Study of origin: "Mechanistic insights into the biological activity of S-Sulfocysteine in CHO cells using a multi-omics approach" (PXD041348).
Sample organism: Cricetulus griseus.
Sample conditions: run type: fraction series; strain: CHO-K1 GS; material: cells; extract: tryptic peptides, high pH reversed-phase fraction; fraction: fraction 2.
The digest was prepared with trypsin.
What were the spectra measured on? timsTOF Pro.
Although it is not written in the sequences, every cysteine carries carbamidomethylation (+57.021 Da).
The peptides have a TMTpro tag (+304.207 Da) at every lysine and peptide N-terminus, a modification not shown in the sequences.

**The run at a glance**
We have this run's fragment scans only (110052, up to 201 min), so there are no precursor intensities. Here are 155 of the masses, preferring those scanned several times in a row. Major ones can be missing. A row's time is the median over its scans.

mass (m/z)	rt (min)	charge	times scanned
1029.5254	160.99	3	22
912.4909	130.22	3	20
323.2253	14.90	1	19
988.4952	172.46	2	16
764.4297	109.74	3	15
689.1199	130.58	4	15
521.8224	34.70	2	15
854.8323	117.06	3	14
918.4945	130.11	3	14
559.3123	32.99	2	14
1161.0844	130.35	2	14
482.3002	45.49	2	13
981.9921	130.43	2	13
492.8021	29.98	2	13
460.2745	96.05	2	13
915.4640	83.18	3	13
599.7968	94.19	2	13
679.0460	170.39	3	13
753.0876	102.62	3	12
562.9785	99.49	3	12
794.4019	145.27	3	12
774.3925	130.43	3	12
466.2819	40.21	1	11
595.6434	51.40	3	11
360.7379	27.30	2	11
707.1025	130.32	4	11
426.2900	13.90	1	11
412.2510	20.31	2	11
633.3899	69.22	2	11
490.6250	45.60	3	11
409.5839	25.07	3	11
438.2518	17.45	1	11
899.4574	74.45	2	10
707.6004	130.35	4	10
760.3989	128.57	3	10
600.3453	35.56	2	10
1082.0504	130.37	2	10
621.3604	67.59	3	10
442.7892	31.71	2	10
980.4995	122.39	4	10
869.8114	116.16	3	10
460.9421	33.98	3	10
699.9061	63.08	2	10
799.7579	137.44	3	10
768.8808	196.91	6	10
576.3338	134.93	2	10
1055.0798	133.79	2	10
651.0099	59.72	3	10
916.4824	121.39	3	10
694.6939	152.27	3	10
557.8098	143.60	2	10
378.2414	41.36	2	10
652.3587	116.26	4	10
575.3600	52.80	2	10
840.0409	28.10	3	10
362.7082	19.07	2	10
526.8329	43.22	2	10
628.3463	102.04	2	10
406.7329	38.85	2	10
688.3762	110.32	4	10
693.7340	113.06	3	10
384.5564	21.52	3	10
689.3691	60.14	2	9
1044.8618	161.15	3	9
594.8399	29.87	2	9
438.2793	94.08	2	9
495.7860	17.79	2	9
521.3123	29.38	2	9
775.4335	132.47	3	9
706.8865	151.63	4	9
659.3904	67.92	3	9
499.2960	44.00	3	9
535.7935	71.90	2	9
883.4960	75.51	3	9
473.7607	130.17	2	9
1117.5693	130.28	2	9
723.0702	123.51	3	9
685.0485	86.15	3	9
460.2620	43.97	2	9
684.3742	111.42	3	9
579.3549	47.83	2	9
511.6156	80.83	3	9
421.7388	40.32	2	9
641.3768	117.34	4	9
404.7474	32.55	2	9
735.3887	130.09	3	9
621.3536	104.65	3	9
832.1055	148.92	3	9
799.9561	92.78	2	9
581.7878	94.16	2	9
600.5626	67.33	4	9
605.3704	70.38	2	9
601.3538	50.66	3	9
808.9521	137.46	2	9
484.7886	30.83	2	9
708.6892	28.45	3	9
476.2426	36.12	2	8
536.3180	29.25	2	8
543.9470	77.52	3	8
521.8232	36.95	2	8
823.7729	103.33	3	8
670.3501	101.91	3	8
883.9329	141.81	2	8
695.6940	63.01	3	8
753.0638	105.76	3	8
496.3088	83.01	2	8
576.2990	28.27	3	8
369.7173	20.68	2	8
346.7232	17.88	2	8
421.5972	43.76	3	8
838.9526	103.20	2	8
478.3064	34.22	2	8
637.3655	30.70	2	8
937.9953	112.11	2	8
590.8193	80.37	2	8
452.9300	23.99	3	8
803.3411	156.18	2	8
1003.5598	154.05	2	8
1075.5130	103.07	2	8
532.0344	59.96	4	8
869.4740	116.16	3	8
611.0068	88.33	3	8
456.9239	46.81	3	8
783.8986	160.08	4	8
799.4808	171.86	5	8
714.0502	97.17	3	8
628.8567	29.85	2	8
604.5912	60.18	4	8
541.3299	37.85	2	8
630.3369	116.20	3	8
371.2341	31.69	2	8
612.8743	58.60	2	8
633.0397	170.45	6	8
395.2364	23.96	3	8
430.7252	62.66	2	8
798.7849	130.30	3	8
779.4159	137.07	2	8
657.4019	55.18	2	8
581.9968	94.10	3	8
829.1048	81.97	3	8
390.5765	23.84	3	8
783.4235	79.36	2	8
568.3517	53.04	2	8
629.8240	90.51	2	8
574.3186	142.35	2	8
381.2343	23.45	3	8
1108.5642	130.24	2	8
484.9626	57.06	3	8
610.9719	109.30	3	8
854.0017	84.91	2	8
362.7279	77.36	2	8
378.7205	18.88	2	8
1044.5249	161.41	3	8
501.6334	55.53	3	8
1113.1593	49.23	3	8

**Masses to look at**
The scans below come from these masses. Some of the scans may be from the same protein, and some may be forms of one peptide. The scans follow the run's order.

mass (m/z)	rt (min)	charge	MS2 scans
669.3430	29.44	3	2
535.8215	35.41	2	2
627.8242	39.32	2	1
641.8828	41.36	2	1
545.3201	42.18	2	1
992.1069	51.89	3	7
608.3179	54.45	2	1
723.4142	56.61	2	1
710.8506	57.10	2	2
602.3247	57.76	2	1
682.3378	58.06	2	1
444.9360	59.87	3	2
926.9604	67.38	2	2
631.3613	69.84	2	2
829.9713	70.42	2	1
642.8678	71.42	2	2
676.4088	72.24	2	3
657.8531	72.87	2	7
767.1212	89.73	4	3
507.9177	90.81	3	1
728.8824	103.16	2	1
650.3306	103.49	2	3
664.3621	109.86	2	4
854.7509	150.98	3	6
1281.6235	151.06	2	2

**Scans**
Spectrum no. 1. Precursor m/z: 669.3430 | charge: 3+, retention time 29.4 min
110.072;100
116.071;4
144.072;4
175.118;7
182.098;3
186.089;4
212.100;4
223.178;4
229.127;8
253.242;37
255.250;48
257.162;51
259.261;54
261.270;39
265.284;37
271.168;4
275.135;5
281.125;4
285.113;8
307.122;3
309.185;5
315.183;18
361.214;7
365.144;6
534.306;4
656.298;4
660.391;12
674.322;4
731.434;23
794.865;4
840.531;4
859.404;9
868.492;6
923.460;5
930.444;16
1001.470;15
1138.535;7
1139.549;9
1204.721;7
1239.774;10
Leading candidate: LGQGAHHAAGQAGNEAGR (prob. 0.99)
From: Suprabasin (Sbsn, A0A9J7K1L0)
Peaks accounted for:
110.072;100 = H immonium
116.071;4 = ?
144.072;4 = ?
175.118;7 = y1
182.098;3 = ?
186.089;4 = ?
212.100;4 = ?
223.178;4 = ?
229.127;8 = ?
253.242;37 = ?
255.250;48 = ?
257.162;51 = ?
259.261;54 = ?
261.270;39 = ?
265.284;37 = ?
271.168;4 = ?
275.135;5 = ?
281.125;4 = ?
285.113;8 = ?
307.122;3 = ?
309.185;5 = ?
315.183;18 = ?
361.214;7 = ?
365.144;6 = ?
534.306;4 = ?
656.298;4 = y7-H2O
660.391;12 = b4
674.322;4 = y7
731.434;23 = b5
794.865;4 = y17²⁺
840.531;4 = ?
859.404;9 = y9
868.492;6 = b6
923.460;5 = ?
930.444;16 = y10
1001.470;15 = y11
1138.535;7 = y12
1139.549;9 = ?
1204.721;7 = ?
1239.774;10 = ?

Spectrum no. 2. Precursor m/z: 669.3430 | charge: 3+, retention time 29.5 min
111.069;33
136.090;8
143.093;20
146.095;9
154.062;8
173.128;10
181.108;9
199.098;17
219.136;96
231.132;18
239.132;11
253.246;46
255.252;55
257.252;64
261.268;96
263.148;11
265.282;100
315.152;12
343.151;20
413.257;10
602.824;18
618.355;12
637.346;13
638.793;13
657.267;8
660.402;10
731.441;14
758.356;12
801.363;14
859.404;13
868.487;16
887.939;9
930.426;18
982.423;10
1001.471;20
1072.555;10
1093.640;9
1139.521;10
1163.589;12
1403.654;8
The same precursor as scan 1 and at about the same time. Shared peaks include that scan's b4, b5, b6, y9, y10 and y11.
Leading candidate: LGQGAHHAAGQAGNEAGR (prob. 0.90)
From: Suprabasin (Sbsn, A0A9J7K1L0)
Peaks accounted for:
111.069;33 = ?
136.090;8 = ?
143.093;20 = ?
146.095;9 = ?
154.062;8 = ?
173.128;10 = ?
181.108;9 = ?
199.098;17 = ?
219.136;96 = ?
231.132;18 = ?
239.132;11 = ?
253.246;46 = ?
255.252;55 = ?
257.252;64 = ?
261.268;96 = ?
263.148;11 = ?
265.282;100 = ?
315.152;12 = ?
343.151;20 = ?
413.257;10 = ?
602.824;18 = b10²⁺
618.355;12 = ?
637.346;13 = ?
638.793;13 = ?
657.267;8 = ?
660.402;10 = b4
731.441;14 = b5
758.356;12 = ?
801.363;14 = ?
859.404;13 = y9
868.487;16 = b6
887.939;9 = b16²⁺
930.426;18 = y10
982.423;10 = ?
1001.471;20 = y11
1072.555;10 = ?
1093.640;9 = ?
1139.521;10 = ?
1163.589;12 = ?
1403.654;8 = y15

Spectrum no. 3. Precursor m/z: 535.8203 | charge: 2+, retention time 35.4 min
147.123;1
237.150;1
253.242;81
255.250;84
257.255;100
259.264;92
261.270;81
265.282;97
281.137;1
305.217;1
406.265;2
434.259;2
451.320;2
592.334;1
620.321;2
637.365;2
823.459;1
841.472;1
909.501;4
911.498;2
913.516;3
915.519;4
Leading candidate: no peptide assigned

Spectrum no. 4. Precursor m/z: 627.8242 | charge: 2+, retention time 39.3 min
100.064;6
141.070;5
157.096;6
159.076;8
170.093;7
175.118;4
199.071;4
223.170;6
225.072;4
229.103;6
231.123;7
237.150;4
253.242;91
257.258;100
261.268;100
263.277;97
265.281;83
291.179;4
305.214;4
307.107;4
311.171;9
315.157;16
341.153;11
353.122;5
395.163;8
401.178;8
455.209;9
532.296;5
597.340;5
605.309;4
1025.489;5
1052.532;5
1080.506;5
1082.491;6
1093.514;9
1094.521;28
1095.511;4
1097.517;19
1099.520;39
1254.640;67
Leading candidate: TNTCGELR (prob. 0.60)
From: Aspartate--tRNA ligase, mitochondrial (Dars2, G3GZL2), if the peptide is right
Peaks accounted for:
100.064;6 = ?
141.070;5 = ?
157.096;6 = ?
159.076;8 = ?
170.093;7 = ?
175.118;4 = y1
199.071;4 = ?
223.170;6 = ?
225.072;4 = ?
229.103;6 = ?
231.123;7 = ?
237.150;4 = ?
253.242;91 = ?
257.258;100 = ?
261.268;100 = ?
263.277;97 = ?
265.281;83 = ?
291.179;4 = ?
305.214;4 = whole tag
307.107;4 = ?
311.171;9 = ?
315.157;16 = ?
341.153;11 = ?
353.122;5 = ?
395.163;8 = ?
401.178;8 = ?
455.209;9 = ?
532.296;5 = ?
597.340;5 = ?
605.309;4 = ?
1025.489;5 = ?
1052.532;5 = ?
1080.506;5 = ?
1082.491;6 = ?
1093.514;9 = ?
1094.521;28 = ?
1095.511;4 = ?
1097.517;19 = ?
1099.520;39 = ?
1254.640;67 = parent

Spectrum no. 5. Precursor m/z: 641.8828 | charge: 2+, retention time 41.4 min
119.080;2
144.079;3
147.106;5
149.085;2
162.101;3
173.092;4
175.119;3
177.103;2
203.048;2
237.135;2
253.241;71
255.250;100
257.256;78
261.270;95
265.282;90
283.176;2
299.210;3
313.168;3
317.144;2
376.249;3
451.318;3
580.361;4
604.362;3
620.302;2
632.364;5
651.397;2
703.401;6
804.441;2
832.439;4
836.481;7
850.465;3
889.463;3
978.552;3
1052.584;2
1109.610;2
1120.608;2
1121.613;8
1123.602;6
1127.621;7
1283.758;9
Leading candidate: AAGQAEK (prob. 0.70)
From: Suprabasin (Sbsn, A0A9J7K1L0), if the peptide is right
Peaks accounted for:
119.080;2 = ?
144.079;3 = ?
147.106;5 = ?
149.085;2 = ?
162.101;3 = ?
173.092;4 = ?
175.119;3 = ?
177.103;2 = ?
203.048;2 = ?
237.135;2 = ?
253.241;71 = ?
255.250;100 = ?
257.256;78 = ?
261.270;95 = ?
265.282;90 = ?
283.176;2 = ?
299.210;3 = ?
313.168;3 = ?
317.144;2 = ?
376.249;3 = b1
451.318;3 = y1
580.361;4 = y2
604.362;3 = ?
620.302;2 = ?
632.364;5 = b4
651.397;2 = y3
703.401;6 = b5
804.441;2 = ?
832.439;4 = b6
836.481;7 = y5
850.465;3 = ?
889.463;3 = ?
978.552;3 = ?
1052.584;2 = ?
1109.610;2 = ?
1120.608;2 = ?
1121.613;8 = ?
1123.602;6 = ?
1127.621;7 = ?
1283.758;9 = ?

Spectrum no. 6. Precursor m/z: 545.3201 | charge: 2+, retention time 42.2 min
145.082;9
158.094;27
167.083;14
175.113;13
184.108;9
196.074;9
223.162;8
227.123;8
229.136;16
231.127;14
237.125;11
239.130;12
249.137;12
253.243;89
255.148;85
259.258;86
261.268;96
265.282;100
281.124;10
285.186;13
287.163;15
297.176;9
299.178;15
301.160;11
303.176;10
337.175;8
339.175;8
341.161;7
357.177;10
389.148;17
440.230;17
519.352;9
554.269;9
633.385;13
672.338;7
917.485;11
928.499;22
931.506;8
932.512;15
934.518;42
Leading candidate: ITNPNAR (prob. 0.45); or LTNPNAR (prob. 0.45)
Mass alone cannot separate the I and L versions.
From: 60S ribosomal protein L32 (I79_017955, G3I3F0)
Peaks accounted for under the best match:
145.082;9 = ?
158.094;27 = y1-NH3
167.083;14 = ?
175.113;13 = ?
184.108;9 = ?
196.074;9 = ?
223.162;8 = ?
227.123;8 = ?
229.136;16 = ?
231.127;14 = ?
237.125;11 = ?
239.130;12 = ?
249.137;12 = ?
253.243;89 = ?
255.148;85 = ?
259.258;86 = ?
261.268;96 = ?
265.282;100 = ?
281.124;10 = ?
285.186;13 = ?
287.163;15 = ?
297.176;9 = ?
299.178;15 = ?
301.160;11 = ?
303.176;10 = ?
337.175;8 = ?
339.175;8 = ?
341.161;7 = ?
357.177;10 = ?
389.148;17 = ?
440.230;17 = y4-NH3
519.352;9 = b2
554.269;9 = y5-NH3
633.385;13 = b3
672.338;7 = y6
917.485;11 = ?
928.499;22 = ?
931.506;8 = ?
932.512;15 = ?
934.518;42 = ?

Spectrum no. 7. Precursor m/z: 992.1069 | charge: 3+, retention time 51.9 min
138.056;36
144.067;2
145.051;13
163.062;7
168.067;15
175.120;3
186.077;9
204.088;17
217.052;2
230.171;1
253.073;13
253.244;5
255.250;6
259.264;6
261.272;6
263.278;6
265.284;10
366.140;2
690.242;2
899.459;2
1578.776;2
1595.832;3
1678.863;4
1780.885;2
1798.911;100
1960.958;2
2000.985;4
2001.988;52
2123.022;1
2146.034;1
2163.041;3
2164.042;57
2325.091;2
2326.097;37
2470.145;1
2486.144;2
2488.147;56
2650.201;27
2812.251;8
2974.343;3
Leading candidate: no peptide assigned

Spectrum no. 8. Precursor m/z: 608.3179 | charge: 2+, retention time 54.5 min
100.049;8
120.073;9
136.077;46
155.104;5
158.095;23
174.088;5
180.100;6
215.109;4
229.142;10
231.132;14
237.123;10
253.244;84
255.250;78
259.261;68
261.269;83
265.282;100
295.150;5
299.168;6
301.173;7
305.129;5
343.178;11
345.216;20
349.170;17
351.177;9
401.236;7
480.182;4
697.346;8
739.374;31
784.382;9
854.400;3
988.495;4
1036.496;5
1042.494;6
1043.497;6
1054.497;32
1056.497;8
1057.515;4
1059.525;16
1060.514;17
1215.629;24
Leading candidate: GDYGSLSGR (prob. 0.80)
From: Cathepsin Z (ctsz, Q9EPP7), if the peptide is right
Peaks accounted for:
100.049;8 = ?
120.073;9 = ?
136.077;46 = Y immonium
155.104;5 = ?
158.095;23 = y1-NH3
174.088;5 = ?
180.100;6 = ?
215.109;4 = ?
229.142;10 = ?
231.132;14 = ?
237.123;10 = ?
253.244;84 = ?
255.250;78 = ?
259.261;68 = ?
261.269;83 = ?
265.282;100 = ?
295.150;5 = ?
299.168;6 = ?
301.173;7 = ?
305.129;5 = ?
343.178;11 = ?
345.216;20 = ?
349.170;17 = ?
351.177;9 = ?
401.236;7 = ?
480.182;4 = ?
697.346;8 = b4
739.374;31 = y7
784.382;9 = b5
854.400;3 = y8
988.495;4 = ?
1036.496;5 = ?
1042.494;6 = ?
1043.497;6 = ?
1054.497;32 = ?
1056.497;8 = ?
1057.515;4 = ?
1059.525;16 = ?
1060.514;17 = ?
1215.629;24 = parent

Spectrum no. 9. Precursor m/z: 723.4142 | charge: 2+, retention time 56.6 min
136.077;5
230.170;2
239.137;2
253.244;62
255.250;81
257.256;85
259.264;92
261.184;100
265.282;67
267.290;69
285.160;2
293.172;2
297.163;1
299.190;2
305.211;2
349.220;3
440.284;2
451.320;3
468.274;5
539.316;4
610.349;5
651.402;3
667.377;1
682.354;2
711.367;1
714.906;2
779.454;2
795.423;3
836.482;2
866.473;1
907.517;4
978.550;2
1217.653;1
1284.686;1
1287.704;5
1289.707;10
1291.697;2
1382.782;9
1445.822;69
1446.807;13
Leading candidate: YAAGQAEK (prob. 0.90)
From: Suprabasin (Sbsn, A0A9J7K1L0)
Peaks accounted for:
136.077;5 = Y immonium
230.170;2 = ?
239.137;2 = ?
253.244;62 = ?
255.250;81 = ?
257.256;85 = ?
259.264;92 = ?
261.184;100 = ?
265.282;67 = ?
267.290;69 = ?
285.160;2 = ?
293.172;2 = ?
297.163;1 = ?
299.190;2 = ?
305.211;2 = ?
349.220;3 = ?
440.284;2 = a1
451.320;3 = y1
468.274;5 = b1
539.316;4 = b2
610.349;5 = b3
651.402;3 = y3
667.377;1 = b4
682.354;2 = ?
711.367;1 = ?
714.906;2 = parent-NH3²⁺
779.454;2 = y4
795.423;3 = b5
836.482;2 = y5
866.473;1 = b6
907.517;4 = y6
978.550;2 = y7
1217.653;1 = ?
1284.686;1 = ?
1287.704;5 = ?
1289.707;10 = ?
1291.697;2 = ?
1382.782;9 = ?
1445.822;69 = parent
1446.807;13 = ?

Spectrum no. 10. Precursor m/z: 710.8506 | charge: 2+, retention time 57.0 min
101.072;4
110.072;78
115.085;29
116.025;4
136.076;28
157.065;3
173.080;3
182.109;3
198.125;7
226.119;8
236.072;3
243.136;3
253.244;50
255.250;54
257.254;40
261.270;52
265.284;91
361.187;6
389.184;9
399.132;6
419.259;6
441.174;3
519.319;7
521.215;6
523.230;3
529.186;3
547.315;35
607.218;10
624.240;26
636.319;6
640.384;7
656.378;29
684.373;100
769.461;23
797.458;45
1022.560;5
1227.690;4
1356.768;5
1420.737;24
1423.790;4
Leading candidate: NQHIPQYCG (prob. 0.99)
From: Cathepsin Z (ctsz, Q9EPP7)
Peaks accounted for:
101.072;4 = Q immonium
110.072;78 = H immonium
115.085;29 = ?
116.025;4 = ?
136.076;28 = Y immonium
157.065;3 = ?
173.080;3 = ?
182.109;3 = ?
198.125;7 = int. PQ-CO
226.119;8 = int. PQ
236.072;3 = y2
243.136;3 = ?
253.244;50 = ?
255.250;54 = ?
257.254;40 = ?
261.270;52 = ?
265.284;91 = ?
361.187;6 = ?
389.184;9 = int. PQY
399.132;6 = y3
419.259;6 = b1
441.174;3 = ?
519.319;7 = a2
521.215;6 = ?
523.230;3 = ?
529.186;3 = ?
547.315;35 = b2
607.218;10 = y5-NH3
624.240;26 = y5
636.319;6 = ?
640.384;7 = ?
656.378;29 = a3
684.373;100 = b3
769.461;23 = a4
797.458;45 = b4
1022.560;5 = b6
1227.690;4 = ?
1356.768;5 = ?
1420.737;24 = ?
1423.790;4 = ?

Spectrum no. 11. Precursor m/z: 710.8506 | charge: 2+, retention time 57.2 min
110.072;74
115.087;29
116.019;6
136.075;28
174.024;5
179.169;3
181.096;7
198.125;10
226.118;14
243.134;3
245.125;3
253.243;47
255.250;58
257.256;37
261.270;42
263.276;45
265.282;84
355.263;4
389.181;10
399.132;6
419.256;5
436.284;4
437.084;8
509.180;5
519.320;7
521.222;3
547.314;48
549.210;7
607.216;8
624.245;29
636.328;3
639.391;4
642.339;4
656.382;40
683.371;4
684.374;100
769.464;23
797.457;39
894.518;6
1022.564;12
Same precursor as scan 10 and at about the same time. Shared peaks include that scan's b1, b2, b3, b4, b6, y3 and y5.
Leading candidate: NQHIPQYCG (prob. 0.99)
From: Cathepsin Z (ctsz, Q9EPP7)
Peaks accounted for:
110.072;74 = H immonium
115.087;29 = ?
116.019;6 = ?
136.075;28 = Y immonium
174.024;5 = ?
179.169;3 = ?
181.096;7 = ?
198.125;10 = int. PQ-CO
226.118;14 = int. PQ
243.134;3 = ?
245.125;3 = ?
253.243;47 = ?
255.250;58 = ?
257.256;37 = ?
261.270;42 = ?
263.276;45 = ?
265.282;84 = ?
355.263;4 = ?
389.181;10 = int. PQY
399.132;6 = y3
419.256;5 = b1
436.284;4 = ?
437.084;8 = ?
509.180;5 = y4-H2O
519.320;7 = a2
521.222;3 = ?
547.314;48 = b2
549.210;7 = int. PQYC
607.216;8 = y5-NH3
624.245;29 = y5
636.328;3 = ?
639.391;4 = ?
642.339;4 = ?
656.382;40 = a3
683.371;4 = ?
684.374;100 = b3
769.464;23 = a4
797.457;39 = b4
894.518;6 = ?
1022.564;12 = b6

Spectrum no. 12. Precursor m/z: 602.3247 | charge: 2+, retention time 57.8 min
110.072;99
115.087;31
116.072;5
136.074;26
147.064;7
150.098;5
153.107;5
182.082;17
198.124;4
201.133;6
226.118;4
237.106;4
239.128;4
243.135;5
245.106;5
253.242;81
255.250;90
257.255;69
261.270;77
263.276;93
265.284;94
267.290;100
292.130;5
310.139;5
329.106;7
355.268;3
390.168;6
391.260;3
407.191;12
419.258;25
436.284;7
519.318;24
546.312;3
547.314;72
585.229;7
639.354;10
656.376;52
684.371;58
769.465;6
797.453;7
Relative to scan 10, this peptide measures about 217.05 Da lighter. The peaks in common include that scan's b1, b2, b3 and b4. Shifted by that mass: scan 10's y3 to 182.08 (y1 here), y5 to 407.19 (y3 here).
Leading candidate: NQHIPQY (prob. 0.98)
From: Cathepsin Z (ctsz, Q9EPP7)
Peaks accounted for:
110.072;99 = H immonium
115.087;31 = ?
116.072;5 = ?
136.074;26 = Y immonium
147.064;7 = ?
150.098;5 = ?
153.107;5 = ?
182.082;17 = y1
198.124;4 = ?
201.133;6 = ?
226.118;4 = ?
237.106;4 = ?
239.128;4 = ?
243.135;5 = ?
245.106;5 = ?
253.242;81 = ?
255.250;90 = ?
257.255;69 = ?
261.270;77 = ?
263.276;93 = ?
265.284;94 = ?
267.290;100 = ?
292.130;5 = y2-H2O
310.139;5 = y2
329.106;7 = ?
355.268;3 = ?
390.168;6 = y3-NH3
391.260;3 = a1
407.191;12 = y3
419.258;25 = b1
436.284;7 = ?
519.318;24 = a2
546.312;3 = ?
547.314;72 = b2
585.229;7 = ?
639.354;10 = ?
656.376;52 = a3
684.371;58 = b3
769.465;6 = a4
797.453;7 = b4

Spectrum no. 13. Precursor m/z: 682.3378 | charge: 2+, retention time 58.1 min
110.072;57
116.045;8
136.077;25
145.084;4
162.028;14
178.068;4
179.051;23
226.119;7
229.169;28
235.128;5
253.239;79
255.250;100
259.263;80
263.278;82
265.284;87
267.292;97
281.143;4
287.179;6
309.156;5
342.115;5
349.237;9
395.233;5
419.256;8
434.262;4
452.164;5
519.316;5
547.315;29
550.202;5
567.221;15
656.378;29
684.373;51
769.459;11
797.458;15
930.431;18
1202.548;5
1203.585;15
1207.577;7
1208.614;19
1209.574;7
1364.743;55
Relative to scan 10, the neutral mass is about 57.03 Da lighter. Recurring here: scan 10's b1, b2, b3 and b4. Shifted by that mass: scan 10's y2 to 179.05 (y1 here), y3 to 342.12 (y2 here), y5 to 567.22 (y4 here).
Leading candidate: NQHIPQYC (prob. 0.99)
From: Cathepsin Z (ctsz, Q9EPP7)
Peaks accounted for:
110.072;57 = H immonium
116.045;8 = ?
136.077;25 = Y immonium
145.084;4 = ?
162.028;14 = ?
178.068;4 = ?
179.051;23 = y1
226.119;7 = ?
229.169;28 = ?
235.128;5 = ?
253.239;79 = ?
255.250;100 = ?
259.263;80 = ?
263.278;82 = ?
265.284;87 = ?
267.292;97 = ?
281.143;4 = ?
287.179;6 = ?
309.156;5 = ?
342.115;5 = y2
349.237;9 = ?
395.233;5 = ?
419.256;8 = b1
434.262;4 = ?
452.164;5 = ?
519.316;5 = a2
547.315;29 = b2
550.202;5 = y4-NH3
567.221;15 = y4
656.378;29 = a3
684.373;51 = b3
769.459;11 = a4
797.458;15 = b4
930.431;18 = ?
1202.548;5 = ?
1203.585;15 = ?
1207.577;7 = ?
1208.614;19 = ?
1209.574;7 = ?
1364.743;55 = ?

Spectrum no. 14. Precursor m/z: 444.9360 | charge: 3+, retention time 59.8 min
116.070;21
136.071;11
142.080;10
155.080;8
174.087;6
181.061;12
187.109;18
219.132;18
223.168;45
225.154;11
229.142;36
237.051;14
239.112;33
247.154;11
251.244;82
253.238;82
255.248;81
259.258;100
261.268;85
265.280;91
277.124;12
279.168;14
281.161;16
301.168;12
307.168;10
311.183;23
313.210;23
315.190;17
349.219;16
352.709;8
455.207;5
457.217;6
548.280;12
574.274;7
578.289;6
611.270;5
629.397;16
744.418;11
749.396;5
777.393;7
Leading candidate: RQDVELIR (prob. 0.90)
From: Aspartate--tRNA ligase, mitochondrial (Dars2, G3GZL2)
Peaks accounted for:
116.070;21 = ?
136.071;11 = ?
142.080;10 = ?
155.080;8 = ?
174.087;6 = ?
181.061;12 = ?
187.109;18 = ?
219.132;18 = ?
223.168;45 = ?
225.154;11 = ?
229.142;36 = ?
237.051;14 = ?
239.112;33 = ?
247.154;11 = ?
251.244;82 = ?
253.238;82 = ?
255.248;81 = ?
259.258;100 = ?
261.268;85 = ?
265.280;91 = ?
277.124;12 = ?
279.168;14 = ?
281.161;16 = ?
301.168;12 = ?
307.168;10 = ?
311.183;23 = ?
313.210;23 = ?
315.190;17 = ?
349.219;16 = ?
352.709;8 = b3²⁺
455.207;5 = ?
457.217;6 = ?
548.280;12 = ?
574.274;7 = ?
578.289;6 = ?
611.270;5 = ?
629.397;16 = y5
744.418;11 = y6
749.396;5 = ?
777.393;7 = ?

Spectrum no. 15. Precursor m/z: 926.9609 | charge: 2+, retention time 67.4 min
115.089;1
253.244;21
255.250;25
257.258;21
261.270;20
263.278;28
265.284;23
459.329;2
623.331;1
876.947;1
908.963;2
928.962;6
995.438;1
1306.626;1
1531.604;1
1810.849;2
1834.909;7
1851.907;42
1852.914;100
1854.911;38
Leading candidate: NQCGTCTEFK (prob. 0.60)
From: Cathepsin Z (ctsz, Q9EPP7), if the peptide is right
Peaks accounted for:
115.089;1 = ?
253.244;21 = ?
255.250;25 = ?
257.258;21 = ?
261.270;20 = ?
263.278;28 = ?
265.284;23 = ?
459.329;2 = ?
623.331;1 = ?
876.947;1 = ?
908.963;2 = ?
928.962;6 = ?
995.438;1 = ?
1306.626;1 = y8
1531.604;1 = ?
1810.849;2 = ?
1834.909;7 = ?
1851.907;42 = ?
1852.914;100 = parent
1854.911;38 = ?

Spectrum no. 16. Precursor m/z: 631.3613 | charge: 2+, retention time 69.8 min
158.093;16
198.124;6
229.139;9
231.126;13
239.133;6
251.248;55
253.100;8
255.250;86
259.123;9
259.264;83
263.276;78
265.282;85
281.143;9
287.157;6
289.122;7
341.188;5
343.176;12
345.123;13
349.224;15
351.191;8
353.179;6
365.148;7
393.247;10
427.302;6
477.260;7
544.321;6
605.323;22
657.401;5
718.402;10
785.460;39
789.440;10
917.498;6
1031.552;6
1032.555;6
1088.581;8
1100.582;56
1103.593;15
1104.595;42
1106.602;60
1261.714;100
Leading candidate: GDQIAQLGR (prob. 0.90)
From: Cathepsin Z (ctsz, Q9EPP7)
Peaks accounted for:
158.093;16 = y1-NH3
198.124;6 = ?
229.139;9 = ?
231.126;13 = ?
239.133;6 = ?
251.248;55 = ?
253.100;8 = ?
255.250;86 = ?
259.123;9 = ?
259.264;83 = ?
263.276;78 = ?
265.282;85 = ?
281.143;9 = ?
287.157;6 = ?
289.122;7 = ?
341.188;5 = ?
343.176;12 = ?
345.123;13 = ?
349.224;15 = ?
351.191;8 = ?
353.179;6 = ?
365.148;7 = ?
393.247;10 = ?
427.302;6 = ?
477.260;7 = b2
544.321;6 = y5
605.323;22 = b3
657.401;5 = y6
718.402;10 = b4
785.460;39 = y7
789.440;10 = b5
917.498;6 = b6
1031.552;6 = ?
1032.555;6 = ?
1088.581;8 = ?
1100.582;56 = ?
1103.593;15 = ?
1104.595;42 = ?
1106.602;60 = ?
1261.714;100 = parent

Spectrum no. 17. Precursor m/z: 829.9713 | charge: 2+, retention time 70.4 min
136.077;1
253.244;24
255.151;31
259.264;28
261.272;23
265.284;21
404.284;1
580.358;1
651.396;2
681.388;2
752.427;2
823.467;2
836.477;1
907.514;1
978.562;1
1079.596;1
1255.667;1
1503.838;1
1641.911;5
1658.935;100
Against scan 9, the neutral mass is about 213.11 Da heavier. Shared peaks include scan 9's y3, y5, y6 and y7. Moved by the same mass: scan 9's b1 to 681.39 (b3 here), b2 to 752.43 (b4 here), b3 to 823.47 (b5 here), b6 to 1079.60 (b8 here).
Leading candidate: VNYAAGQAEK (prob. 0.90)
From: Suprabasin (Sbsn, A0A9J7K1L0)
Peaks accounted for:
136.077;1 = Y immonium
253.244;24 = ?
255.151;31 = ?
259.264;28 = ?
261.272;23 = ?
265.284;21 = ?
404.284;1 = b1
580.358;1 = y2
651.396;2 = y3
681.388;2 = b3
752.427;2 = b4
823.467;2 = b5
836.477;1 = y5
907.514;1 = y6
978.562;1 = y7
1079.596;1 = b8
1255.667;1 = y9
1503.838;1 = ?
1641.911;5 = ?
1658.935;100 = parent

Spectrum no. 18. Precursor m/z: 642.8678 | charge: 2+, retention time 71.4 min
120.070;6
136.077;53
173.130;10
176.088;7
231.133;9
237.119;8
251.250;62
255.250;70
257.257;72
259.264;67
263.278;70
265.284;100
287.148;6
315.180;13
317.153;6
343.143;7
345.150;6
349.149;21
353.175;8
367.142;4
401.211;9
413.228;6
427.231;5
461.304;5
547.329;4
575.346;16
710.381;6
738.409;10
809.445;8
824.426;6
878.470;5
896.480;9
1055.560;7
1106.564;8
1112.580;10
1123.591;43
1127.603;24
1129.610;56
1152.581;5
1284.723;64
Leading candidate: GVNYASITR (prob. 0.90)
From: Cathepsin Z (ctsz, Q9EPP7)
Peaks accounted for:
120.070;6 = ?
136.077;53 = Y immonium
173.130;10 = ?
176.088;7 = ?
231.133;9 = ?
237.119;8 = ?
251.250;62 = ?
255.250;70 = ?
257.257;72 = ?
259.264;67 = ?
263.278;70 = ?
265.284;100 = ?
287.148;6 = ?
315.180;13 = ?
317.153;6 = ?
343.143;7 = ?
345.150;6 = ?
349.149;21 = ?
353.175;8 = ?
367.142;4 = ?
401.211;9 = ?
413.228;6 = ?
427.231;5 = ?
461.304;5 = b2
547.329;4 = ?
575.346;16 = b3
710.381;6 = y6
738.409;10 = b4
809.445;8 = b5
824.426;6 = y7
878.470;5 = b6-H2O
896.480;9 = b6
1055.560;7 = ?
1106.564;8 = ?
1112.580;10 = ?
1123.591;43 = ?
1127.603;24 = ?
1129.610;56 = ?
1152.581;5 = ?
1284.723;64 = parent

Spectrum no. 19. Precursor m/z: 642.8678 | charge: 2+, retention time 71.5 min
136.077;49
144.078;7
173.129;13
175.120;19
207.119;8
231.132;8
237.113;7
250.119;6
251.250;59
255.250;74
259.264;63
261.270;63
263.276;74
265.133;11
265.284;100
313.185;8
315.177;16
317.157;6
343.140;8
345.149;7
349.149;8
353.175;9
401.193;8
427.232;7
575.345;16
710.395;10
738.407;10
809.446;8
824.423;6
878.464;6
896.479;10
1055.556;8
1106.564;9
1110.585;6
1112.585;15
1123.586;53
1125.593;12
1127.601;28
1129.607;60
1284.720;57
Same precursor as scan 18 and at about the same time. The peaks in common include scan 18's b3, b4, b5, b6 and y7.
Leading candidate: GVNYASITR (prob. 0.90)
From: Cathepsin Z (ctsz, Q9EPP7)
Peaks accounted for:
136.077;49 = Y immonium
144.078;7 = ?
173.129;13 = ?
175.120;19 = y1
207.119;8 = ?
231.132;8 = ?
237.113;7 = ?
250.119;6 = ?
251.250;59 = ?
255.250;74 = ?
259.264;63 = ?
261.270;63 = ?
263.276;74 = ?
265.133;11 = ?
265.284;100 = ?
313.185;8 = ?
315.177;16 = ?
317.157;6 = ?
343.140;8 = ?
345.149;7 = ?
349.149;8 = ?
353.175;9 = ?
401.193;8 = ?
427.232;7 = ?
575.345;16 = b3
710.395;10 = ?
738.407;10 = b4
809.446;8 = b5
824.423;6 = y7
878.464;6 = b6-H2O
896.479;10 = b6
1055.556;8 = ?
1106.564;9 = ?
1110.585;6 = ?
1112.585;15 = ?
1123.586;53 = ?
1125.593;12 = ?
1127.601;28 = ?
1129.607;60 = ?
1284.720;57 = parent

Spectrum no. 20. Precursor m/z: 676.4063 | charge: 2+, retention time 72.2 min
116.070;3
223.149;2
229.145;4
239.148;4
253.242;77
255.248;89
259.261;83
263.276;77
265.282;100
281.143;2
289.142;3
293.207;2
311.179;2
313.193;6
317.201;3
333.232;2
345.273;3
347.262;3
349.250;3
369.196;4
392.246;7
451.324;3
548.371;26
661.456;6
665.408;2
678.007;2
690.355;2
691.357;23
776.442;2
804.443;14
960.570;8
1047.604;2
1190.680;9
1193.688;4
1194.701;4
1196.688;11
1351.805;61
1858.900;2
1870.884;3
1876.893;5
Leading candidate: SPSDIPK (prob. 0.40)
From: Cathepsin Z (ctsz, Q9EPP7), if the peptide is right
Peaks accounted for:
116.070;3 = ?
223.149;2 = ?
229.145;4 = ?
239.148;4 = ?
253.242;77 = ?
255.248;89 = ?
259.261;83 = ?
263.276;77 = ?
265.282;100 = ?
281.143;2 = ?
289.142;3 = ?
293.207;2 = ?
311.179;2 = ?
313.193;6 = ?
317.201;3 = ?
333.232;2 = ?
345.273;3 = ?
347.262;3 = ?
349.250;3 = ?
369.196;4 = ?
392.246;7 = b1
451.324;3 = y1
548.371;26 = y2
661.456;6 = y3
665.408;2 = ?
678.007;2 = ?
690.355;2 = ?
691.357;23 = b4
776.442;2 = a5
804.443;14 = b5
960.570;8 = y6
1047.604;2 = ?
1190.680;9 = ?
1193.688;4 = ?
1194.701;4 = ?
1196.688;11 = ?
1351.805;61 = parent
1858.900;2 = ?
1870.884;3 = ?
1876.893;5 = ?

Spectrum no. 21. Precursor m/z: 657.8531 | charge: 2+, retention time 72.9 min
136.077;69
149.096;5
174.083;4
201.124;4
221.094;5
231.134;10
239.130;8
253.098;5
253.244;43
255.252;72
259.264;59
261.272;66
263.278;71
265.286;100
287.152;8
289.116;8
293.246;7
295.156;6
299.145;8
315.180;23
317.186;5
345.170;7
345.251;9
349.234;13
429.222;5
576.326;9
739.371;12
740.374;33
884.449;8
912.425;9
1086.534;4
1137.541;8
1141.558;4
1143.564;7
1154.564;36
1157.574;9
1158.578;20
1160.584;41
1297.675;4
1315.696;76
Leading candidate: VGDYGSLSGR (prob. 0.60)
From: Cathepsin Z (ctsz, Q9EPP7), if the peptide is right
Peaks accounted for:
136.077;69 = Y immonium
149.096;5 = ?
174.083;4 = ?
201.124;4 = ?
221.094;5 = ?
231.134;10 = ?
239.130;8 = ?
253.098;5 = ?
253.244;43 = ?
255.252;72 = ?
259.264;59 = ?
261.272;66 = ?
263.278;71 = ?
265.286;100 = ?
287.152;8 = ?
289.116;8 = ?
293.246;7 = ?
295.156;6 = ?
299.145;8 = ?
315.180;23 = ?
317.186;5 = ?
345.170;7 = ?
345.251;9 = ?
349.234;13 = ?
429.222;5 = ?
576.326;9 = b3
739.371;12 = y7
740.374;33 = ?
884.449;8 = ?
912.425;9 = ?
1086.534;4 = ?
1137.541;8 = ?
1141.558;4 = ?
1143.564;7 = ?
1154.564;36 = ?
1157.574;9 = ?
1158.578;20 = ?
1160.584;41 = ?
1297.675;4 = ?
1315.696;76 = ?

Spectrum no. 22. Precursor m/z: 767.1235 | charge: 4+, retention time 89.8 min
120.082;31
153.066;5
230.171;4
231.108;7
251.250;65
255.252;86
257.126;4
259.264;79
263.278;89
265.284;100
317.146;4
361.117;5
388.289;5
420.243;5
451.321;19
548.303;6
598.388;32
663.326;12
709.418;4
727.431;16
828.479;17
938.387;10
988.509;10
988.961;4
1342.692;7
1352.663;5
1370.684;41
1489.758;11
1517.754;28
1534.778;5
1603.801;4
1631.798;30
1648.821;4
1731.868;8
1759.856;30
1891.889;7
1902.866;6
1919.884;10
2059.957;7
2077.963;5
Leading candidate: DQDCDKFNQCGTCTEFK (prob. 0.99)
From: Cathepsin Z (ctsz, Q9EPP7)
Peaks accounted for:
120.082;31 = F immonium
153.066;5 = ?
230.171;4 = ?
231.108;7 = ?
251.250;65 = ?
255.252;86 = ?
257.126;4 = ?
259.264;79 = ?
263.278;89 = ?
265.284;100 = ?
317.146;4 = ?
361.117;5 = ?
388.289;5 = ?
420.243;5 = b1
451.321;19 = y1
548.303;6 = b2
598.388;32 = y2
663.326;12 = b3
709.418;4 = y3-H2O
727.431;16 = y3
828.479;17 = y4
938.387;10 = b5
988.509;10 = y5
988.961;4 = b11²⁺
1342.692;7 = a6
1352.663;5 = b6-H2O
1370.684;41 = b6
1489.758;11 = a7
1517.754;28 = b7
1534.778;5 = ?
1603.801;4 = a8
1631.798;30 = b8
1648.821;4 = ?
1731.868;8 = a9
1759.856;30 = b9
1891.889;7 = a10
1902.866;6 = b10-NH3
1919.884;10 = b10
2059.957;7 = b12-H2O
2077.963;5 = b12

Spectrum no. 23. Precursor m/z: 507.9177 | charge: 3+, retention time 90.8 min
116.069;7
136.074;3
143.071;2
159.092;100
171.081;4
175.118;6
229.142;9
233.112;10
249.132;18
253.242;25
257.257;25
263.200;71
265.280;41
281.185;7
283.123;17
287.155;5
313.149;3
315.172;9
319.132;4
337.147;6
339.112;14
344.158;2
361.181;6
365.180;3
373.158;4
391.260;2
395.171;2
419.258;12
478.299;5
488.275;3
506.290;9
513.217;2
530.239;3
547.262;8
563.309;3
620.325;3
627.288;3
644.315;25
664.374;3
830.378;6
Leading candidate: NSWGEPWGER (prob. 0.99)
From: Cathepsin Z (ctsz, Q9EPP7)
Peaks accounted for:
116.069;7 = ?
136.074;3 = ?
143.071;2 = ?
159.092;100 = W immonium
171.081;4 = ?
175.118;6 = y1
229.142;9 = ?
233.112;10 = ?
249.132;18 = ?
253.242;25 = ?
257.257;25 = ?
263.200;71 = ?
265.280;41 = ?
281.185;7 = ?
283.123;17 = ?
287.155;5 = ?
313.149;3 = ?
315.172;9 = ?
319.132;4 = ?
337.147;6 = ?
339.112;14 = ?
344.158;2 = y3-NH3
361.181;6 = y3
365.180;3 = ?
373.158;4 = ?
391.260;2 = a1
395.171;2 = ?
419.258;12 = b1
478.299;5 = a2
488.275;3 = b2-H2O
506.290;9 = b2
513.217;2 = ?
530.239;3 = y4-NH3
547.262;8 = y4
563.309;3 = ?
620.325;3 = ?
627.288;3 = y5-NH3
644.315;25 = y5
664.374;3 = a3
830.378;6 = y7

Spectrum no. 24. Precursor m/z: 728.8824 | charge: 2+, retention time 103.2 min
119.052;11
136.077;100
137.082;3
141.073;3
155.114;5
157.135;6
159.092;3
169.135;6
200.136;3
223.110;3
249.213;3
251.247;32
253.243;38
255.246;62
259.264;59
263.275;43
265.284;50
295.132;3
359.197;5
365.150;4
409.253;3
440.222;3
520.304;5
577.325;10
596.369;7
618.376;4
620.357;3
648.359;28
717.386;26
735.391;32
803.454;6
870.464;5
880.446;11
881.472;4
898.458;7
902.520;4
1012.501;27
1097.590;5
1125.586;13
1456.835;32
Leading candidate: GGTGASYNLAIE (prob. 0.99)
From: Cathepsin Z (ctsz, Q9EPP7)
Peaks accounted for:
119.052;11 = ?
136.077;100 = Y immonium
137.082;3 = Y immonium iso1
141.073;3 = ?
155.114;5 = ?
157.135;6 = ?
159.092;3 = ?
169.135;6 = ?
200.136;3 = ?
223.110;3 = ?
249.213;3 = ?
251.247;32 = ?
253.243;38 = ?
255.246;62 = ?
259.264;59 = ?
263.275;43 = ?
265.284;50 = ?
295.132;3 = ?
359.197;5 = ?
365.150;4 = ?
409.253;3 = ?
440.222;3 = ?
520.304;5 = b3
577.325;10 = b4
596.369;7 = ?
618.376;4 = ?
620.357;3 = ?
648.359;28 = b5
717.386;26 = b6-H2O
735.391;32 = b6
803.454;6 = ?
870.464;5 = a7
880.446;11 = y8
881.472;4 = ?
898.458;7 = b7
902.520;4 = ?
1012.501;27 = b8
1097.590;5 = a9
1125.586;13 = b9
1456.835;32 = ?

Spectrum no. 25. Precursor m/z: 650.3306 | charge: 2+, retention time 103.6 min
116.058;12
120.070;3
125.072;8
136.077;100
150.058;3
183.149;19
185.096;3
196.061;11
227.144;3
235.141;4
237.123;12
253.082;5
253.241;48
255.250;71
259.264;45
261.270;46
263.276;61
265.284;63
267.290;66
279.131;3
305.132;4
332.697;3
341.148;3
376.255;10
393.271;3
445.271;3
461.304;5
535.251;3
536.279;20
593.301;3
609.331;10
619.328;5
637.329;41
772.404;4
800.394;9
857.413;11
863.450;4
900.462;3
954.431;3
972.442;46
Leading candidate: ACTYGDPIV (prob. 0.99)
From: Cathepsin Z (ctsz, Q9EPP7)
Peaks accounted for:
116.058;12 = ?
120.070;3 = ?
125.072;8 = ?
136.077;100 = Y immonium
150.058;3 = ?
183.149;19 = ?
185.096;3 = ?
196.061;11 = ?
227.144;3 = ?
235.141;4 = ?
237.123;12 = ?
253.082;5 = ?
253.241;48 = ?
255.250;71 = ?
259.264;45 = ?
261.270;46 = ?
263.276;61 = ?
265.284;63 = ?
267.290;66 = ?
279.131;3 = ?
305.132;4 = ?
332.697;3 = ?
341.148;3 = ?
376.255;10 = b1
393.271;3 = ?
445.271;3 = ?
461.304;5 = ?
535.251;3 = ?
536.279;20 = b2
593.301;3 = ?
609.331;10 = a3
619.328;5 = ?
637.329;41 = b3
772.404;4 = ?
800.394;9 = b4
857.413;11 = b5
863.450;4 = ?
900.462;3 = ?
954.431;3 = b6-H2O
972.442;46 = b6

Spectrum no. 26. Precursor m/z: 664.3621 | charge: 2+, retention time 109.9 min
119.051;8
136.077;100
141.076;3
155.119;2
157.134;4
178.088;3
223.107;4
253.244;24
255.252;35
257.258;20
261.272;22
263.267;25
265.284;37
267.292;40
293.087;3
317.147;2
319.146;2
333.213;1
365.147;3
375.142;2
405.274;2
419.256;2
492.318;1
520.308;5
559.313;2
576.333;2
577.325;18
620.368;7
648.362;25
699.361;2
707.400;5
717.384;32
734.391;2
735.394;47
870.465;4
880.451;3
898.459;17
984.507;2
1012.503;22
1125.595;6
Compared with scan 24, this peptide measures about 129.04 Da lighter. Recurring here: that scan's b3, b4, b5, b6, b7, b8 and b9.
Leading candidate: GGTGASYNLAI (prob. 0.99)
From: Cathepsin Z (ctsz, Q9EPP7)
Peaks accounted for:
119.051;8 = ?
136.077;100 = Y immonium
141.076;3 = ?
155.119;2 = ?
157.134;4 = ?
178.088;3 = ?
223.107;4 = ?
253.244;24 = ?
255.252;35 = ?
257.258;20 = ?
261.272;22 = ?
263.267;25 = ?
265.284;37 = ?
267.292;40 = ?
293.087;3 = ?
317.147;2 = int. TGAS
319.146;2 = ?
333.213;1 = ?
365.147;3 = int. SYN
375.142;2 = ?
405.274;2 = ?
419.256;2 = b2
492.318;1 = ?
520.308;5 = b3
559.313;2 = b4-H2O
576.333;2 = ?
577.325;18 = b4
620.368;7 = a5
648.362;25 = b5
699.361;2 = ?
707.400;5 = a6
717.384;32 = b6-H2O
734.391;2 = ?
735.394;47 = b6
870.465;4 = a7
880.451;3 = b7-H2O
898.459;17 = b7
984.507;2 = a8
1012.503;22 = b8
1125.595;6 = b9

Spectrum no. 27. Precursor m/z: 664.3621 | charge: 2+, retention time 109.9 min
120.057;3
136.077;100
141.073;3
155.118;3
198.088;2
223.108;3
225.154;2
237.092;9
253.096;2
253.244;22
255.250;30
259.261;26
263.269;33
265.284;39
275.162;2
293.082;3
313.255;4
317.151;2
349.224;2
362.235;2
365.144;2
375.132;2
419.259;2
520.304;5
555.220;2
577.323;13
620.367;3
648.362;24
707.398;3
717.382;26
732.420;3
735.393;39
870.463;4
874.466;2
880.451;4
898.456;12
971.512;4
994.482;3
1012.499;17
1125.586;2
Same precursor as scan 26 and at about the same time. Recurring here: that scan's b2, b3, b4, b5, b6, b7, b8 and b9.
Leading candidate: GGTGASYNLAI (prob. 0.99)
From: Cathepsin Z (ctsz, Q9EPP7)
Peaks accounted for:
120.057;3 = ?
136.077;100 = Y immonium
141.073;3 = ?
155.118;3 = ?
198.088;2 = ?
223.108;3 = ?
225.154;2 = ?
237.092;9 = ?
253.096;2 = ?
253.244;22 = ?
255.250;30 = ?
259.261;26 = ?
263.269;33 = ?
265.284;39 = ?
275.162;2 = ?
293.082;3 = ?
313.255;4 = ?
317.151;2 = ?
349.224;2 = ?
362.235;2 = b1
365.144;2 = int. SYN
375.132;2 = ?
419.259;2 = b2
520.304;5 = b3
555.220;2 = ?
577.323;13 = b4
620.367;3 = a5
648.362;24 = b5
707.398;3 = a6
717.382;26 = b6-H2O
732.420;3 = ?
735.393;39 = b6
870.463;4 = a7
874.466;2 = ?
880.451;4 = b7-H2O
898.456;12 = b7
971.512;4 = ?
994.482;3 = b8-H2O
1012.499;17 = b8
1125.586;2 = b9

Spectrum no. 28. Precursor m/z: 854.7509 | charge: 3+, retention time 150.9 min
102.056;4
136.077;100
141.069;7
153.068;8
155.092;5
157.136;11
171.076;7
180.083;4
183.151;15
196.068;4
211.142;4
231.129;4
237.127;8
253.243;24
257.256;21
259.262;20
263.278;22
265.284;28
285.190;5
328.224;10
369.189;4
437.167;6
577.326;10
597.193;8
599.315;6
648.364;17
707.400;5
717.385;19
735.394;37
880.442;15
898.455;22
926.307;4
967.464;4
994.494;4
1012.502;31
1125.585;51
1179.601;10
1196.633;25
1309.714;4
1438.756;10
Against scan 24, the neutral mass is about 1105.48 Da heavier. Recurring here: scan 24's b4, b5, b6, b7, b8 and b9.
Leading candidate: GGTGASYNLAIEEACTYGDPIV (prob. 0.90)
From: Cathepsin Z (ctsz, Q9EPP7)
Peaks accounted for:
102.056;4 = E immonium
136.077;100 = Y immonium
141.069;7 = ?
153.068;8 = ?
155.092;5 = ?
157.136;11 = ?
171.076;7 = ?
180.083;4 = ?
183.151;15 = int. PI-CO
196.068;4 = ?
211.142;4 = int. PI
231.129;4 = ?
237.127;8 = ?
253.243;24 = ?
257.256;21 = ?
259.262;20 = ?
263.278;22 = ?
265.284;28 = ?
285.190;5 = ?
328.224;10 = y3
369.189;4 = ?
437.167;6 = int. TYGD
577.326;10 = b4
597.193;8 = ?
599.315;6 = ?
648.364;17 = b5
707.400;5 = a6
717.385;19 = b6-H2O
735.394;37 = b6
880.442;15 = b7-H2O
898.455;22 = b7
926.307;4 = ?
967.464;4 = ?
994.494;4 = b8-H2O
1012.502;31 = b8
1125.585;51 = b9
1179.601;10 = b10-NH3
1196.633;25 = b10
1309.714;4 = b11
1438.756;10 = b12

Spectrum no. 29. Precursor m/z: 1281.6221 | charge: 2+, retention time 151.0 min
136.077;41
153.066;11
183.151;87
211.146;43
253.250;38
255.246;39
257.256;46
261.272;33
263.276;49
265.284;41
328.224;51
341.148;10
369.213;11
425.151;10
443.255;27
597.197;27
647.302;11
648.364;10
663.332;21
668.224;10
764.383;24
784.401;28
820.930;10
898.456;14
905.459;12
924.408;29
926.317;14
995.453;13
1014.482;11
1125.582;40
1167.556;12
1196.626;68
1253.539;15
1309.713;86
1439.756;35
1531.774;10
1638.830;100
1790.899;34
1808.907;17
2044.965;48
Same neutral mass as scan 28, in a different charge state and at about the same time. Shared peaks include scan 28's b5, b7, b9, b10, b11 and y3.
Leading candidate: GGTGASYNLAIEEACTYGDPIV (prob. 0.99)
From: Cathepsin Z (ctsz, Q9EPP7)
Peaks accounted for:
136.077;41 = Y immonium
153.066;11 = ?
183.151;87 = int. PI-CO
211.146;43 = int. PI
253.250;38 = ?
255.246;39 = ?
257.256;46 = ?
261.272;33 = ?
263.276;49 = ?
265.284;41 = ?
328.224;51 = y3
341.148;10 = ?
369.213;11 = ?
425.151;10 = int. CTY
443.255;27 = y4
597.197;27 = ?
647.302;11 = ?
648.364;10 = b5
663.332;21 = y6
668.224;10 = ?
764.383;24 = y7
784.401;28 = ?
820.930;10 = ?
898.456;14 = b7
905.459;12 = ?
924.408;29 = y8
926.317;14 = ?
995.453;13 = y9
1014.482;11 = ?
1125.582;40 = b9
1167.556;12 = ?
1196.626;68 = b10
1253.539;15 = y11
1309.713;86 = b11
1439.756;35 = ?
1531.774;10 = ?
1638.830;100 = b14
1790.899;34 = ?
1808.907;17 = ?
2044.965;48 = b17-H2O

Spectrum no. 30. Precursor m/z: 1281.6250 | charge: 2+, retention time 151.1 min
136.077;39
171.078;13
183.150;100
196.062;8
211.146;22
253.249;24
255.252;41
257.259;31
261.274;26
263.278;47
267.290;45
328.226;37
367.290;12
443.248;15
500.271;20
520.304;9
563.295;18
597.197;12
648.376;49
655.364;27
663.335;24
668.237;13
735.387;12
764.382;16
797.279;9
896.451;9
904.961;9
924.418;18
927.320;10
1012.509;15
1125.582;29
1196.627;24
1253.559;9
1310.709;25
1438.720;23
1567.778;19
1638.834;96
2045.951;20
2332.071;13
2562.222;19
Same neutral mass as scan 28, at another charge and at about the same time. Recurring here: scan 28's b5, b6, b8, b9, b10 and y3.
Leading candidate: GGTGASYNLAIEEACTYGDPIV (prob. 0.99)
From: Cathepsin Z (ctsz, Q9EPP7)
Peaks accounted for:
136.077;39 = Y immonium
171.078;13 = ?
183.150;100 = int. PI-CO
196.062;8 = ?
211.146;22 = int. PI
253.249;24 = ?
255.252;41 = ?
257.259;31 = ?
261.274;26 = ?
263.278;47 = ?
267.290;45 = ?
328.226;37 = y3
367.290;12 = ?
443.248;15 = y4
500.271;20 = y5
520.304;9 = b3
563.295;18 = ?
597.197;12 = ?
648.376;49 = b5
655.364;27 = ?
663.335;24 = y6
668.237;13 = ?
735.387;12 = b6
764.382;16 = y7
797.279;9 = ?
896.451;9 = ?
904.961;9 = ?
924.418;18 = y8
927.320;10 = ?
1012.509;15 = b8
1125.582;29 = b9
1196.627;24 = b10
1253.559;9 = y11
1310.709;25 = ?
1438.720;23 = ?
1567.778;19 = b13
1638.834;96 = b14
2045.951;20 = b17-NH3
2332.071;13 = b20
2562.222;19 = parent

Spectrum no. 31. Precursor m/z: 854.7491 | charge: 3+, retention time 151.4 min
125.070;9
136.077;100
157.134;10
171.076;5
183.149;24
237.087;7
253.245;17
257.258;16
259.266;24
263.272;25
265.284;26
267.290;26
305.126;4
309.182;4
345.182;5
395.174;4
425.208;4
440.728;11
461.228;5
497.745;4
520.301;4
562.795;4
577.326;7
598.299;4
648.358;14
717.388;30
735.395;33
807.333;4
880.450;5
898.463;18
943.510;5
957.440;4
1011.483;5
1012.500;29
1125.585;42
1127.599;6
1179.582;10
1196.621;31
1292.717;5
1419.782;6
The same neutral mass as scan 29, in a different charge state and at about the same time. The peaks in common include scan 29's b5, b7, b9 and b10.
Leading candidate: GGTGASYNLAIEEACTYGDPIV (prob. 0.90)
From: Cathepsin Z (ctsz, Q9EPP7)
Peaks accounted for:
125.070;9 = ?
136.077;100 = Y immonium
157.134;10 = ?
171.076;5 = ?
183.149;24 = ?
237.087;7 = ?
253.245;17 = ?
257.258;16 = ?
259.266;24 = ?
263.272;25 = ?
265.284;26 = ?
267.290;26 = ?
305.126;4 = ?
309.182;4 = ?
345.182;5 = ?
395.174;4 = ?
425.208;4 = ?
440.728;11 = ?
461.228;5 = ?
497.745;4 = ?
520.301;4 = b3
562.795;4 = ?
577.326;7 = b4
598.299;4 = ?
648.358;14 = b5
717.388;30 = b6-H2O
735.395;33 = b6
807.333;4 = ?
880.450;5 = b7-H2O
898.463;18 = b7
943.510;5 = ?
957.440;4 = ?
1011.483;5 = ?
1012.500;29 = b8
1125.585;42 = b9
1127.599;6 = ?
1179.582;10 = ?
1196.621;31 = b10
1292.717;5 = ?
1419.782;6 = ?

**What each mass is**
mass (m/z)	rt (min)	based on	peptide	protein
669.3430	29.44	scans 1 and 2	LGQGAHHAAGQAGNEAGR	Sbsn
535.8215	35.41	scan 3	unknown	-
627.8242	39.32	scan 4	TNTCGELR (uncertain)	Dars2, if the peptide is right
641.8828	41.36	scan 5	AAGQAEK (uncertain)	Sbsn, if the peptide is right
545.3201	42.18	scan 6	ITNPNAR (I or L uncertain)	60S ribosomal protein L32 (G3I3F0)
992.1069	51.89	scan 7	unknown	-
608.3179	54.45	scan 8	GDYGSLSGR (uncertain)	ctsz, if the peptide is right
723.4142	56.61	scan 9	YAAGQAEK	Sbsn
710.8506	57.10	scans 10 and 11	NQHIPQYCG	ctsz
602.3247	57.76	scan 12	NQHIPQY	ctsz
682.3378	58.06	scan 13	NQHIPQYC	ctsz
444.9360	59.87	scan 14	RQDVELIR	Dars2
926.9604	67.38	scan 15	NQCGTCTEFK (uncertain)	ctsz, if the peptide is right
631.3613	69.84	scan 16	GDQIAQLGR	ctsz
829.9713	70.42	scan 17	VNYAAGQAEK	Sbsn
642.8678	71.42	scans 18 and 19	GVNYASITR	ctsz
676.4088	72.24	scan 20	SPSDIPK (only a guess)	ctsz, if the peptide is right
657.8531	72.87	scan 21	VGDYGSLSGR (uncertain)	ctsz, if the peptide is right
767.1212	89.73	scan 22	DQDCDKFNQCGTCTEFK	ctsz
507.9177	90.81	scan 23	NSWGEPWGER	ctsz
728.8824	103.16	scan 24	GGTGASYNLAIE	ctsz
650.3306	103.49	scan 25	ACTYGDPIV	ctsz
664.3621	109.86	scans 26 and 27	GGTGASYNLAI	ctsz
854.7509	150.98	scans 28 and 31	GGTGASYNLAIEEACTYGDPIV	ctsz
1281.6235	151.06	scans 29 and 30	GGTGASYNLAIEEACTYGDPIV	ctsz

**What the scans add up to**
- Scans 1, 2, 9 and 17: 3 peptides of Suprabasin (Sbsn, A0A9J7K1L0). These scans cover residues 159-176 and 489-498 of its 587 residues. Scan 5 may belong here too.
- Scans 10, 11, 12, 13, 16, 18, 19, 22, 23, 24, 25, 26, 27, 28, 29, 30 and 31: 11 peptides of Cathepsin Z (ctsz, Q9EPP7). These scans cover residues 41-49, 75-92, 163-179, 264-273 and 285-306 of its 306 residues. Scans 8, 15, 20 and 21 may belong here too.